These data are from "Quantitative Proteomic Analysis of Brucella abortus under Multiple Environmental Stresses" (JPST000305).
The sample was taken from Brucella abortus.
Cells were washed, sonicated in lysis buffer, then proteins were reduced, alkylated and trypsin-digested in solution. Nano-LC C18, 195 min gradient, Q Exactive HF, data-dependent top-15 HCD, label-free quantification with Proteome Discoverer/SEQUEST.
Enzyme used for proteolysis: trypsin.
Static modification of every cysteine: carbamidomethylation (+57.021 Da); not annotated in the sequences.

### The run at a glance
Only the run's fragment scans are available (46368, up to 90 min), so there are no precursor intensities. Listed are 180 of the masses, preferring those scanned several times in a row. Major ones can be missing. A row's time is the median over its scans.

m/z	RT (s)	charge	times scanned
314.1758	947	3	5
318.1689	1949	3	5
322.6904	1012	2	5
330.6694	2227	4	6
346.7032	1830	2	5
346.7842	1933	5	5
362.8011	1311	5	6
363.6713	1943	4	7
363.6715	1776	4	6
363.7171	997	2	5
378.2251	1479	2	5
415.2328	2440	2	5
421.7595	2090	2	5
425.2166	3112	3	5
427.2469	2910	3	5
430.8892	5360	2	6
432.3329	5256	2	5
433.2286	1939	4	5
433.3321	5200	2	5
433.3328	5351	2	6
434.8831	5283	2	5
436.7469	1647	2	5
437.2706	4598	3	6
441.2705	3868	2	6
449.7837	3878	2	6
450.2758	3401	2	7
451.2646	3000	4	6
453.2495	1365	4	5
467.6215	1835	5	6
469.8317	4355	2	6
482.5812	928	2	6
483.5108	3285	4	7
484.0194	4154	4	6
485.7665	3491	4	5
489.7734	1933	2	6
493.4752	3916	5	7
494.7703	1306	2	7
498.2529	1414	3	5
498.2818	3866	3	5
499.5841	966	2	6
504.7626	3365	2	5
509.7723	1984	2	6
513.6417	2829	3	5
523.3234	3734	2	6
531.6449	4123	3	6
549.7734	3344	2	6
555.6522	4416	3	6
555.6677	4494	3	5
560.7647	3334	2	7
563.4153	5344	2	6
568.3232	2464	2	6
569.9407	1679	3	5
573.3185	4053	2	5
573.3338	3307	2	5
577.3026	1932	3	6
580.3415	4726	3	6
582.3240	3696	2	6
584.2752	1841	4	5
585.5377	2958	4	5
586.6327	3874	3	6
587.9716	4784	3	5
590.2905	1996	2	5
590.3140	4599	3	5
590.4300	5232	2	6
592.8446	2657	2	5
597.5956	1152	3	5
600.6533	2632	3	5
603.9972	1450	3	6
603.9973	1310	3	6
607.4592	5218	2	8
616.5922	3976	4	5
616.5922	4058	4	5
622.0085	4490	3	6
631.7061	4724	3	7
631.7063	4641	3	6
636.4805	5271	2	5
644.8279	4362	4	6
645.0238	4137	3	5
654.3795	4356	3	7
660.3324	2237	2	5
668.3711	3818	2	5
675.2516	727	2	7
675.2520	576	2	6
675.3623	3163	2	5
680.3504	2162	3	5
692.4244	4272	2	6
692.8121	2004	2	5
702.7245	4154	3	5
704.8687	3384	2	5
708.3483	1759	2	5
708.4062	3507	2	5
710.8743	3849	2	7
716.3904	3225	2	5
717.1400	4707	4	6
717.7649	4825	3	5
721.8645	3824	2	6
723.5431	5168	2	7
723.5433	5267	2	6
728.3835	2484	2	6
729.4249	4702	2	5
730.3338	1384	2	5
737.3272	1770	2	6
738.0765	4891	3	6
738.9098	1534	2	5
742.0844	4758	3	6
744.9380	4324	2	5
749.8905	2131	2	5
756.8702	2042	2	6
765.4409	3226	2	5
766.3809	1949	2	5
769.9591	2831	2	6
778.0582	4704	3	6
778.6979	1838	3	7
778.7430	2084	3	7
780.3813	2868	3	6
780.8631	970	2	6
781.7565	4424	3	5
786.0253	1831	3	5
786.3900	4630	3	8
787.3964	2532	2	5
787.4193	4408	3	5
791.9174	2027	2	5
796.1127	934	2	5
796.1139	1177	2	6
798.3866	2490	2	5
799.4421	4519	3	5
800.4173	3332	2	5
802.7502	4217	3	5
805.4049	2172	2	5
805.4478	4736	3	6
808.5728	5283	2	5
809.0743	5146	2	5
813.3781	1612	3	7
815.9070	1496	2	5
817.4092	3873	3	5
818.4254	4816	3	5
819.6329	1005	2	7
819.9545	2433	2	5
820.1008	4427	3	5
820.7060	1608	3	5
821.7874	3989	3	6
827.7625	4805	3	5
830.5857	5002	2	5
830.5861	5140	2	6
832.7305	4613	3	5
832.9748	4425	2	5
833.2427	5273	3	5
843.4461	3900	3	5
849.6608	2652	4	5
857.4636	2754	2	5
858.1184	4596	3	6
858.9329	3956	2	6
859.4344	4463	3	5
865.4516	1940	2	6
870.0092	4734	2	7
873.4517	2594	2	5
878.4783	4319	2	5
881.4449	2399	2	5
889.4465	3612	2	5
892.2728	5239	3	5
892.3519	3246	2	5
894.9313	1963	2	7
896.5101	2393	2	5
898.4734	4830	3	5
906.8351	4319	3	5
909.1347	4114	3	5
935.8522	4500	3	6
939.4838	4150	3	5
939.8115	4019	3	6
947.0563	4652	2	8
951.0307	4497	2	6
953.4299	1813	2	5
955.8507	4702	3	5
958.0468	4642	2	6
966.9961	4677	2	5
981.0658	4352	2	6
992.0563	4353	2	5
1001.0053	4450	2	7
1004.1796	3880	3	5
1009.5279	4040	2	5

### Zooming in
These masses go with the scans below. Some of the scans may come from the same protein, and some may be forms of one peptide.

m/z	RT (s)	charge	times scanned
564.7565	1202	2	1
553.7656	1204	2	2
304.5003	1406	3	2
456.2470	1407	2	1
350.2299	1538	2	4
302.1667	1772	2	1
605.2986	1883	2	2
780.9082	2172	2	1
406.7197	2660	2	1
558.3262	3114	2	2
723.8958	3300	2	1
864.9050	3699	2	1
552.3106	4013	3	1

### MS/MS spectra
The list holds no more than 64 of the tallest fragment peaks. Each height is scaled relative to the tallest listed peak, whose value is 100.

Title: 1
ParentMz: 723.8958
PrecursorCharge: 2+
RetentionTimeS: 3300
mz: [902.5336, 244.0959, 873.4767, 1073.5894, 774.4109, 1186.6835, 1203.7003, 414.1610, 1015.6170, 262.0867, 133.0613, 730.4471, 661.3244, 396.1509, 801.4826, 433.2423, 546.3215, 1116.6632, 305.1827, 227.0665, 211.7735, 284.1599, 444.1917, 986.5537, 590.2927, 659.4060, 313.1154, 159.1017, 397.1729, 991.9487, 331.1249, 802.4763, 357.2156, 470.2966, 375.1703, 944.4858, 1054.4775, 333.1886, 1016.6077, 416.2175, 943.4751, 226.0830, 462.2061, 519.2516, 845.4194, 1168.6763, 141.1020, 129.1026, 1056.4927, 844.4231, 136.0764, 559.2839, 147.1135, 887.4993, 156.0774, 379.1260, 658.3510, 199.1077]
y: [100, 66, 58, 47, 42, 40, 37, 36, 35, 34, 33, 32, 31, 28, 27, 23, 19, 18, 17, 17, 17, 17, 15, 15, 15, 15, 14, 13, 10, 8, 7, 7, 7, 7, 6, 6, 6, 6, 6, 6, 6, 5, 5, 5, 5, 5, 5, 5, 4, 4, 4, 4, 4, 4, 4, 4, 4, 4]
Peak identities: {"147.11": "y1", "305.18": "y3", "433.24": "y4", "546.32": "y5", "659.41": "y6", "730.45": "y7", "801.48": "y8", "902.53": "y9", "1015.62": "y10", "1116.66": "y11", "1203.70": "y12", "244.10": "b2", "331.12": "b3", "129.10": "y1-H2O", "416.22": "y4-NH3", "357.22": "y7-NH3 2+", "1186.68": "y12-NH3", "226.08": "b2-H2O", "227.07": "b2-NH3", "313.12": "b3-H2O", "414.16": "b4-H2O"}
Possible peptides:
1. DQSTITAALIQSAK (confident, 99%)
From: M23ase beta-sheet core domain-containing protein (BruAb1_1817, Q57B52)
Apparently also in the isolation window: TCLSIVLAAGEGTR, charge 2, m/z 724.38; its peaks: b2 262.09, y3 333.19, b3 375.17, b4 462.21, y5 519.25, y6 590.29, y7 661.32, y8 774.41, y9 873.48

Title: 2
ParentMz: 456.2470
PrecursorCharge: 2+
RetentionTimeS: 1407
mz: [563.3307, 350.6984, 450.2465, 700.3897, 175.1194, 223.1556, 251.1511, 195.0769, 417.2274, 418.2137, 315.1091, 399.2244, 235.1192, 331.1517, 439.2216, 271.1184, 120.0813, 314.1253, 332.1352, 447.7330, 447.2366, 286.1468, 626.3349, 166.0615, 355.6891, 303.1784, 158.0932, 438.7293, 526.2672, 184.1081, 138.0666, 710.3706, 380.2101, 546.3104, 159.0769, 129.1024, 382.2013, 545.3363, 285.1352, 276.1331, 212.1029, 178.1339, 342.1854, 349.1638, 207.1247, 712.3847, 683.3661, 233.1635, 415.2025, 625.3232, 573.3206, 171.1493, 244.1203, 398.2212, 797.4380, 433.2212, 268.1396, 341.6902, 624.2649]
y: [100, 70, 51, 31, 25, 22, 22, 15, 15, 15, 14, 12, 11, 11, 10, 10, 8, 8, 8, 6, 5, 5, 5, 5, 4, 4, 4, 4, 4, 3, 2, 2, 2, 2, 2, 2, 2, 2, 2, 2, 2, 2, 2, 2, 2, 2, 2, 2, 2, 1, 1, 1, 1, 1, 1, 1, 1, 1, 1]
Peak identities: {"175.12": "y1", "303.18": "y2", "450.25": "y3", "563.33": "y4", "700.39": "y5", "350.70": "y5 2+", "797.44": "y6", "399.22": "y6 2+", "212.10": "b2", "349.16": "b3", "158.09": "y1-NH3", "433.22": "y3-NH3", "683.37": "y5-NH3", "342.19": "y5-NH3 2+", "195.08": "b2-NH3", "331.15": "b3-H2O", "332.14": "b3-NH3", "184.11": "a2", "447.24": "prec-H2O 2+", "447.73": "prec-NH3 2+", "207.12": "int PH-CO", "223.16": "int HL-CO", "235.12": "int PH", "251.15": "int HL", "276.13": "int FQ", "398.22": "int HLF", "120.08": "Imm-F"}
Possible peptides:
1. NPHLFQR (confident, 99%)
From: Integration host factor subunit beta (ihfB, Q57FM3)

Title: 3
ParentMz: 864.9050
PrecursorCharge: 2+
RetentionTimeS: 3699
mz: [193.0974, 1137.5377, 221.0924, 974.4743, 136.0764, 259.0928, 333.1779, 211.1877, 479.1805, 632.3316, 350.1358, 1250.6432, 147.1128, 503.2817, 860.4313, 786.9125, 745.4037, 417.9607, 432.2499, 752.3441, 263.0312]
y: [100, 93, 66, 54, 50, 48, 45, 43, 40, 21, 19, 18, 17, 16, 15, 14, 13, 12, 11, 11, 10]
Peak identities: {"147.11": "y1", "333.18": "y3", "432.25": "y4", "503.28": "y5", "632.33": "y6", "745.40": "y7", "860.43": "y8", "974.47": "y9", "1137.54": "y10", "1250.64": "y11", "221.09": "b2", "350.14": "b3", "479.18": "b4", "193.10": "a2", "259.09": "int EE", "136.08": "Imm-Y"}
Possible peptides:
1. GYEEIYNDIEAVGEK (confident, 99%)
From: Uncharacterized protein (BruAb1_0810, Q57DV7)

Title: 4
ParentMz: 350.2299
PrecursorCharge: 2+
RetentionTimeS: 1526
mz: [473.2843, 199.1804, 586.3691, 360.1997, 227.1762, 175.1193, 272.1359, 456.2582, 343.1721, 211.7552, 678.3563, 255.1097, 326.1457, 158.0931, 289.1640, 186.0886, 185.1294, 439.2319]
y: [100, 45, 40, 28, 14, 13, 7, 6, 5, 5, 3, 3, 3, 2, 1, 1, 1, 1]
Peak identities: {"175.12": "y1", "473.28": "y5", "586.37": "y6", "227.18": "b2", "158.09": "y1-NH3", "456.26": "y5-NH3", "199.18": "a2"}
Possible peptides:
1. LIGAVAR (fairly confident, 95%)
From: Sulfur carrier protein FdhD (fdhD, Q578I2)

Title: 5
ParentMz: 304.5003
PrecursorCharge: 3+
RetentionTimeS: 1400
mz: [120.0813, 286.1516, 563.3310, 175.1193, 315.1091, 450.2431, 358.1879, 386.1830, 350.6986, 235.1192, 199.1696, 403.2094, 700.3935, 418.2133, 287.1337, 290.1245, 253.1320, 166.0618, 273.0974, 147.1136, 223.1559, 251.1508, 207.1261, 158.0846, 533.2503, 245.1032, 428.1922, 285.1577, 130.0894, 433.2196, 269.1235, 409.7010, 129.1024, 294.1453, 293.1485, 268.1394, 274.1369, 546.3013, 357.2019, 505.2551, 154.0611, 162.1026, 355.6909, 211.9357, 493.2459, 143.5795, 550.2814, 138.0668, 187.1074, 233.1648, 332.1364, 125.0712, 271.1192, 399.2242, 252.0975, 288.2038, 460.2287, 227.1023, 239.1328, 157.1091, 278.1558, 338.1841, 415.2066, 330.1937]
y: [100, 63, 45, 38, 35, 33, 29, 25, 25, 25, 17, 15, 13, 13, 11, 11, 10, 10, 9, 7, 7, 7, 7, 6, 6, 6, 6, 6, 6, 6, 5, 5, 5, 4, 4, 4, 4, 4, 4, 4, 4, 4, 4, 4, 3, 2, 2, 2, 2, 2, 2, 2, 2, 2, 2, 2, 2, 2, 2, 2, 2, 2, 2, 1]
Same neutral mass as scan 2, at another charge and at about the same time. The peaks in common include scan 2's y1, y3, y4, y5, y5 2+ and y6 2+.
Peak identities: {"175.12": "y1", "450.24": "y3", "563.33": "y4", "700.39": "y5", "350.70": "y5 2+", "399.22": "y6 2+", "157.11": "y1-H2O", "286.15": "y2-NH3", "143.58": "y2-NH3 2+", "433.22": "y3-NH3", "546.30": "y4-NH3", "332.14": "b3-NH3", "207.13": "int PH-CO", "223.16": "int HL-CO", "235.12": "int PH", "251.15": "int HL", "120.08": "Imm-F"}
Possible peptides:
1. NPHLFQR (confident, 99%)
From: Integration host factor subunit beta (ihfB, Q57FM3)

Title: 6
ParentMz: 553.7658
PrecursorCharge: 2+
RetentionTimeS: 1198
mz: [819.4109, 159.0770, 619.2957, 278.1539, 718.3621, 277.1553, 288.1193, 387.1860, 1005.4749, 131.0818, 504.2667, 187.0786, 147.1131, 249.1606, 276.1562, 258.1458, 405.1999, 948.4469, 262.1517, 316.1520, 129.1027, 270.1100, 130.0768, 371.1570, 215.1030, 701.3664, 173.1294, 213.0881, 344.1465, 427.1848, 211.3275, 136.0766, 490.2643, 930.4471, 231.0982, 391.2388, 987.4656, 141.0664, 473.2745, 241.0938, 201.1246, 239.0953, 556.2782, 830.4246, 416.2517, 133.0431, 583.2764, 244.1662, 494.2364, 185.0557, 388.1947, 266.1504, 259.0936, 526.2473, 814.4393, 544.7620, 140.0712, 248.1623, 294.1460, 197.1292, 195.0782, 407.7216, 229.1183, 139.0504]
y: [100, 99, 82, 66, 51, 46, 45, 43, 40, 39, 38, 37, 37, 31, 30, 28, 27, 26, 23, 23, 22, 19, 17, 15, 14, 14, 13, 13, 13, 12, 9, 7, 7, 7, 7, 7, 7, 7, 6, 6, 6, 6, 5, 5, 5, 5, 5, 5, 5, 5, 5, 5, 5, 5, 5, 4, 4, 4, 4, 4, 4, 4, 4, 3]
Peak identities: {"147.11": "y1", "276.16": "y2", "405.20": "y3", "504.27": "y4", "619.30": "y5", "718.36": "y6", "819.41": "y7", "948.45": "y8", "1005.47": "y9", "159.08": "b2", "288.12": "b3", "129.10": "y1-H2O", "258.15": "y2-H2O", "387.19": "y3-H2O", "930.45": "y8-H2O", "987.47": "y9-H2O", "494.24": "y9-H2O 2+", "141.07": "b2-H2O", "270.11": "b3-H2O", "371.16": "b4-H2O", "131.08": "a2", "544.76": "prec-H2O 2+", "173.13": "int TV-CO", "201.12": "int TV", "213.09": "int ET-H2O", "215.10": "int VD", "229.12": "int VE", "231.10": "int ET", "259.09": "int EE", "316.15": "int TVD", "344.15": "int DVE"}
Possible peptides:
1. TGETVDVEEK (confident, 99%)
From: Integration host factor subunit beta (ihfB, Q57FM3)

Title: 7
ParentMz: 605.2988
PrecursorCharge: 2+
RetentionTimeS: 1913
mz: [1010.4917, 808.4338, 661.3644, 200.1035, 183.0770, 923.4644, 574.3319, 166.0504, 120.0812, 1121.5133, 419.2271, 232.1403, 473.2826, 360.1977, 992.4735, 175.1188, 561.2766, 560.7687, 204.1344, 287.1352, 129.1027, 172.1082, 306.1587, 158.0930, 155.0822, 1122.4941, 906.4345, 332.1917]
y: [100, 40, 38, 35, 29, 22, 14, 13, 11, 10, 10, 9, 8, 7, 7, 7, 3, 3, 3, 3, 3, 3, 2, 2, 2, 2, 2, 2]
Peak identities: {"175.12": "y1", "232.14": "y2", "360.20": "y3", "473.28": "y4", "574.33": "y5", "661.36": "y6", "808.43": "y7", "923.46": "y8", "1010.49": "y9", "200.10": "b2", "287.14": "b3", "158.09": "y1-NH3", "906.43": "y8-NH3", "992.47": "y9-H2O", "1121.51": "y10-NH3", "560.77": "y10-H2O 2+", "183.08": "b2-NH3", "172.11": "a2", "120.08": "Imm-F"}
Possible peptides:
1. AQSDFSTLQGR (confident, 99%)
From: M23ase beta-sheet core domain-containing protein (BruAb1_1817, Q57B52)

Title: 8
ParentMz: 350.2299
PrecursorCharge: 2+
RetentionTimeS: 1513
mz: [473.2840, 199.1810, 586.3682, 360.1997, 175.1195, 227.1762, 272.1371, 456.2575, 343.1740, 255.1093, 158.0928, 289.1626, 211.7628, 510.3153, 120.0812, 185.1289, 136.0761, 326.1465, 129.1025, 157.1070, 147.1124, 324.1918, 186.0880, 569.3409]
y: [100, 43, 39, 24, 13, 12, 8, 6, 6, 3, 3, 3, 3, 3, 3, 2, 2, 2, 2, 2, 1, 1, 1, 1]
Same precursor as scan 4 and at about the same time. Recurring here: scan 4's b2, y1, y5 and y6.
Peak identities: {"175.12": "y1", "473.28": "y5", "586.37": "y6", "227.18": "b2", "157.11": "y1-H2O", "158.09": "y1-NH3", "456.26": "y5-NH3", "569.34": "y6-NH3", "199.18": "a2"}
Possible peptides:
1. LIGAVAR (fairly confident, 90%)
From: Sulfur carrier protein FdhD (fdhD, Q578I2)

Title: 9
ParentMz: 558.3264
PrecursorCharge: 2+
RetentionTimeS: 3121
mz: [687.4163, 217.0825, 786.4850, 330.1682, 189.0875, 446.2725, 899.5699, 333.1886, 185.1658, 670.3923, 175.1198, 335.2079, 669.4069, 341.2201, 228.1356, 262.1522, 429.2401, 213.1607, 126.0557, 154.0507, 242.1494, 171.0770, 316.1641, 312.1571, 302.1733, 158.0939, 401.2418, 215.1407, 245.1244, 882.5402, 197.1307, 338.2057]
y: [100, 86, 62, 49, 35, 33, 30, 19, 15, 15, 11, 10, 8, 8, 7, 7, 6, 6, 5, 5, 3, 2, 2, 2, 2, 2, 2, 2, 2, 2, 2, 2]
Peak identities: {"175.12": "y1", "262.15": "y2", "333.19": "y3", "446.27": "y4", "687.42": "y6", "786.49": "y7", "899.57": "y8", "217.08": "b2", "330.17": "b3", "429.24": "b4", "158.09": "y1-NH3", "245.12": "y2-NH3", "316.16": "y3-NH3", "669.41": "y6-H2O", "670.39": "y6-NH3", "335.21": "y6-H2O 2+", "882.54": "y8-NH3", "312.16": "b3-H2O", "189.09": "a2", "302.17": "a3", "401.24": "a4", "185.17": "int LV-CO", "213.16": "int LV", "228.14": "int VQ", "242.15": "int QI", "341.22": "int LVQ"}
Possible peptides:
1. SELVQIIASR (confident, 99%)
From: Integration host factor subunit beta (ihfB, Q57FM3)

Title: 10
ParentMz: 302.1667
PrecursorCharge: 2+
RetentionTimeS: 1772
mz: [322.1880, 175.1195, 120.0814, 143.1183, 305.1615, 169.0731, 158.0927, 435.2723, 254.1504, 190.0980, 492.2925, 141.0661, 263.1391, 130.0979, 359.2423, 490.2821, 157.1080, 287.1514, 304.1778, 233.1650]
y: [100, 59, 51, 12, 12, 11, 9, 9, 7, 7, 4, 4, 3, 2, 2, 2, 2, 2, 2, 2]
Peak identities: -
Possible peptides: no reliable match

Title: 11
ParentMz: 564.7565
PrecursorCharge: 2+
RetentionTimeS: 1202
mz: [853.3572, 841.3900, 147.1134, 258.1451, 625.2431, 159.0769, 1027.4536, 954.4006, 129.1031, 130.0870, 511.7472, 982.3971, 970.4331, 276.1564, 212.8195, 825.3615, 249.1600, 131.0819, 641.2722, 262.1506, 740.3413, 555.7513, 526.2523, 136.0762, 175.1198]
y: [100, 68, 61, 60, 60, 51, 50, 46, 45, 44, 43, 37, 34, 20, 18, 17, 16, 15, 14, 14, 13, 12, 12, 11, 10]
Relative to scan 6, the neutral mass is about 21.98 Da heavier. Shared peaks include scan 6's b2, y1 and y2. Shifted by that mass: scan 6's y4 to 526.25, y5 to 641.27, y6 to 740.34, y7 to 841.39, y8 to 970.43.
Peak identities: {"147.11": "y1", "276.16": "y2", "526.25": "y4", "641.27": "y5", "740.34": "y6", "841.39": "y7", "970.43": "y8", "1027.45": "y9", "159.08": "b2", "853.36": "b8", "982.40": "b9", "129.10": "y1-H2O", "130.09": "y1-NH3", "258.15": "y2-H2O", "131.08": "a2", "825.36": "a8", "954.40": "a9", "555.75": "prec-H2O 2+"}
Possible peptides:
1. TGETVDVEEK with a sodium ion in place of a proton (+21.982 Da) (unlocalised) (fairly confident, 90%)
From: Integration host factor subunit beta (ihfB, Q57FM3)

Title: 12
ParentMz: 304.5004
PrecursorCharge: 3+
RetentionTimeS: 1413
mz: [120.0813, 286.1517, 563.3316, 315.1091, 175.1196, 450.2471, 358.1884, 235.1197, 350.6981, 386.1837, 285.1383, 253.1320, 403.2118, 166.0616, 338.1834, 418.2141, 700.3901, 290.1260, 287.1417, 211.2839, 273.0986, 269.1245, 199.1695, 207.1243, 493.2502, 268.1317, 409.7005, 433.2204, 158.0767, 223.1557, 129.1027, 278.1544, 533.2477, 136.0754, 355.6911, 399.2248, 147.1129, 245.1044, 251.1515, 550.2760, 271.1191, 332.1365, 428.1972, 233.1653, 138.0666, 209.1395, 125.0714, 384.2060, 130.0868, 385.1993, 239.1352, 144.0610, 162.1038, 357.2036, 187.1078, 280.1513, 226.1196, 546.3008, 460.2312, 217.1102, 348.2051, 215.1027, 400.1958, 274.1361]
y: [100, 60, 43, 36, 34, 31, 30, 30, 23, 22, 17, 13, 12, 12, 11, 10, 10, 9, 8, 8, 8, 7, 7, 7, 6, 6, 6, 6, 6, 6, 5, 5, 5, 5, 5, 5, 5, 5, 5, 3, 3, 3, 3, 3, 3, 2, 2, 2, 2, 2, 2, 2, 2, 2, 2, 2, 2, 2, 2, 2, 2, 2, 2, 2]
Same neutral mass as scan 2, in a different charge state and at about the same time. Shared peaks include scan 2's y1, y3, y4, y5, y5 2+ and y6 2+.
Peak identities: {"175.12": "y1", "450.25": "y3", "563.33": "y4", "700.39": "y5", "350.70": "y5 2+", "399.22": "y6 2+", "286.15": "y2-NH3", "433.22": "y3-NH3", "546.30": "y4-NH3", "332.14": "b3-NH3", "207.12": "int PH-CO", "223.16": "int HL-CO", "235.12": "int PH", "251.15": "int HL", "348.21": "int PHL", "120.08": "Imm-F"}
Possible peptides:
1. NPHLFQR (confident, 99%)
From: Integration host factor subunit beta (ihfB, Q57FM3)

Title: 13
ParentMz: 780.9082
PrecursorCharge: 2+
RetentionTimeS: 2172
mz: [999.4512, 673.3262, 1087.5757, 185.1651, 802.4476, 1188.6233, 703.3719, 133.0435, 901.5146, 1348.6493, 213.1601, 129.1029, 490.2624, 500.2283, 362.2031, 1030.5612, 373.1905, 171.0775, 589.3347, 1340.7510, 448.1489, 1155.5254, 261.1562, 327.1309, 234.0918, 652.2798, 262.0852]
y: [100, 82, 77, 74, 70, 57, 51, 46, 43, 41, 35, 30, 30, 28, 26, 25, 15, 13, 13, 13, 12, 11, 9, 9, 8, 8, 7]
Peak identities: {"261.16": "y2", "362.20": "y3", "490.26": "y4", "589.33": "y5", "703.37": "y6", "802.45": "y7", "901.51": "y8", "1030.56": "y9", "1087.58": "y10", "1188.62": "y11", "1348.65": "y12", "213.16": "b2", "373.19": "b3", "129.10": "y1-H2O", "185.17": "a2", "234.09": "int CT-CO", "262.09": "int CT", "448.15": "int CTGE", "133.04": "Imm-C(cam)"}
Possible peptides:
1. LVCTGEVVNVQTNK (confident, 99%)
From: Uncharacterized protein (BruAb1_0810, Q57DV7)

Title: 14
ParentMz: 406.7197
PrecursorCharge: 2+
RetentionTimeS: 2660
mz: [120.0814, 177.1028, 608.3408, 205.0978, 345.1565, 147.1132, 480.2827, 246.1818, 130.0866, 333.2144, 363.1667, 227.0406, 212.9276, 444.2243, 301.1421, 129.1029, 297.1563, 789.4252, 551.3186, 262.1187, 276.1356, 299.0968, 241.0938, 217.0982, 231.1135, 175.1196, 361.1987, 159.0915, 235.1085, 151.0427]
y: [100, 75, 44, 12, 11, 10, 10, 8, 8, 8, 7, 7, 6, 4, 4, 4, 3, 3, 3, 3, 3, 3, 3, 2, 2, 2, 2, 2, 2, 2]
Peak identities: {"147.11": "y1", "246.18": "y2", "333.21": "y3", "480.28": "y4", "551.32": "y5", "608.34": "y6", "205.10": "b2", "262.12": "b3", "129.10": "y1-H2O", "130.09": "y1-NH3", "177.10": "a2", "217.10": "int FS-H2O", "235.11": "int FS", "276.14": "int FGA", "363.17": "int GAFS", "120.08": "Imm-F"}
Possible peptides:
1. GFGAFSVK (confident, 99%)
From: Integration host factor subunit beta (ihfB, Q57FM3)

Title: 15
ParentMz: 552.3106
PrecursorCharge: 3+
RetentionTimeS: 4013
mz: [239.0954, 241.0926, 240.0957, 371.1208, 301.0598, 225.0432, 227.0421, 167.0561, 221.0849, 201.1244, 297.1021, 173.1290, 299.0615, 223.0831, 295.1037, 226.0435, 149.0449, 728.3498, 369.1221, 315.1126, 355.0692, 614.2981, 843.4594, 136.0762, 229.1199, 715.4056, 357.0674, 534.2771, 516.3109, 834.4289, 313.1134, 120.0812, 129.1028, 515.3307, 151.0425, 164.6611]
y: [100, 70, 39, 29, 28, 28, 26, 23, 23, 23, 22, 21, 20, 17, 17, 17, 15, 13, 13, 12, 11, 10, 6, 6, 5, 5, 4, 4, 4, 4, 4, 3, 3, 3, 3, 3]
Peak identities: {"516.31": "y5", "715.41": "y7", "843.46": "y9", "229.12": "b2", "129.10": "y1-H2O", "201.12": "a2"}
Possible peptides:
1. DIAAAVASLGAAQALNAK (tentative, 60%)
2. something unlisted (tentative, 40%)
From: Sulfur carrier protein FdhD (fdhD, Q578I2), if the peptide is right

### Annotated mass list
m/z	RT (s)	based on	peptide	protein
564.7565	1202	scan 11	TGETVDVEEK + a sodium ion in place of a proton (+21.982 Da) (site open)	ihfB
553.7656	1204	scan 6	TGETVDVEEK	ihfB
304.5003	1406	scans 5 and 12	NPHLFQR	ihfB
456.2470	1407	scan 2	NPHLFQR	ihfB
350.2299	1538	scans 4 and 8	LIGAVAR	fdhD
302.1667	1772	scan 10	unknown	-
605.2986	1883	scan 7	AQSDFSTLQGR	M23ase beta-sheet core domain-containing protein (Q57B52)
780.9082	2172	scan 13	LVCTGEVVNVQTNK	Uncharacterized protein (Q57DV7)
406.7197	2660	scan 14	GFGAFSVK	ihfB
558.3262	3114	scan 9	SELVQIIASR	ihfB
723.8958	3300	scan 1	DQSTITAALIQSAK	M23ase beta-sheet core domain-containing protein (Q57B52)
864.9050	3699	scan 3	GYEEIYNDIEAVGEK	Uncharacterized protein (Q57DV7)
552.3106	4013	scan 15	DIAAAVASLGAAQALNAK (uncertain)	fdhD, if the peptide is right

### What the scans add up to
- Scans 1 and 7: 2 peptides of M23ase beta-sheet core domain-containing protein (BruAb1_1817, Q57B52). These scans cover residues 81-94 and 298-308 of its 449 residues.
- Scans 2, 5, 6, 9, 11, 12 and 14: 4 peptides of Integration host factor subunit beta (ihfB, Q57FM3). These scans cover residues 4-20, 47-54 and 66-75 of its 94 residues.
- Scans 3 and 13: 2 peptides of Uncharacterized protein (BruAb1_0810, Q57DV7). These scans cover residues 113-126 and 134-148 of its 169 residues.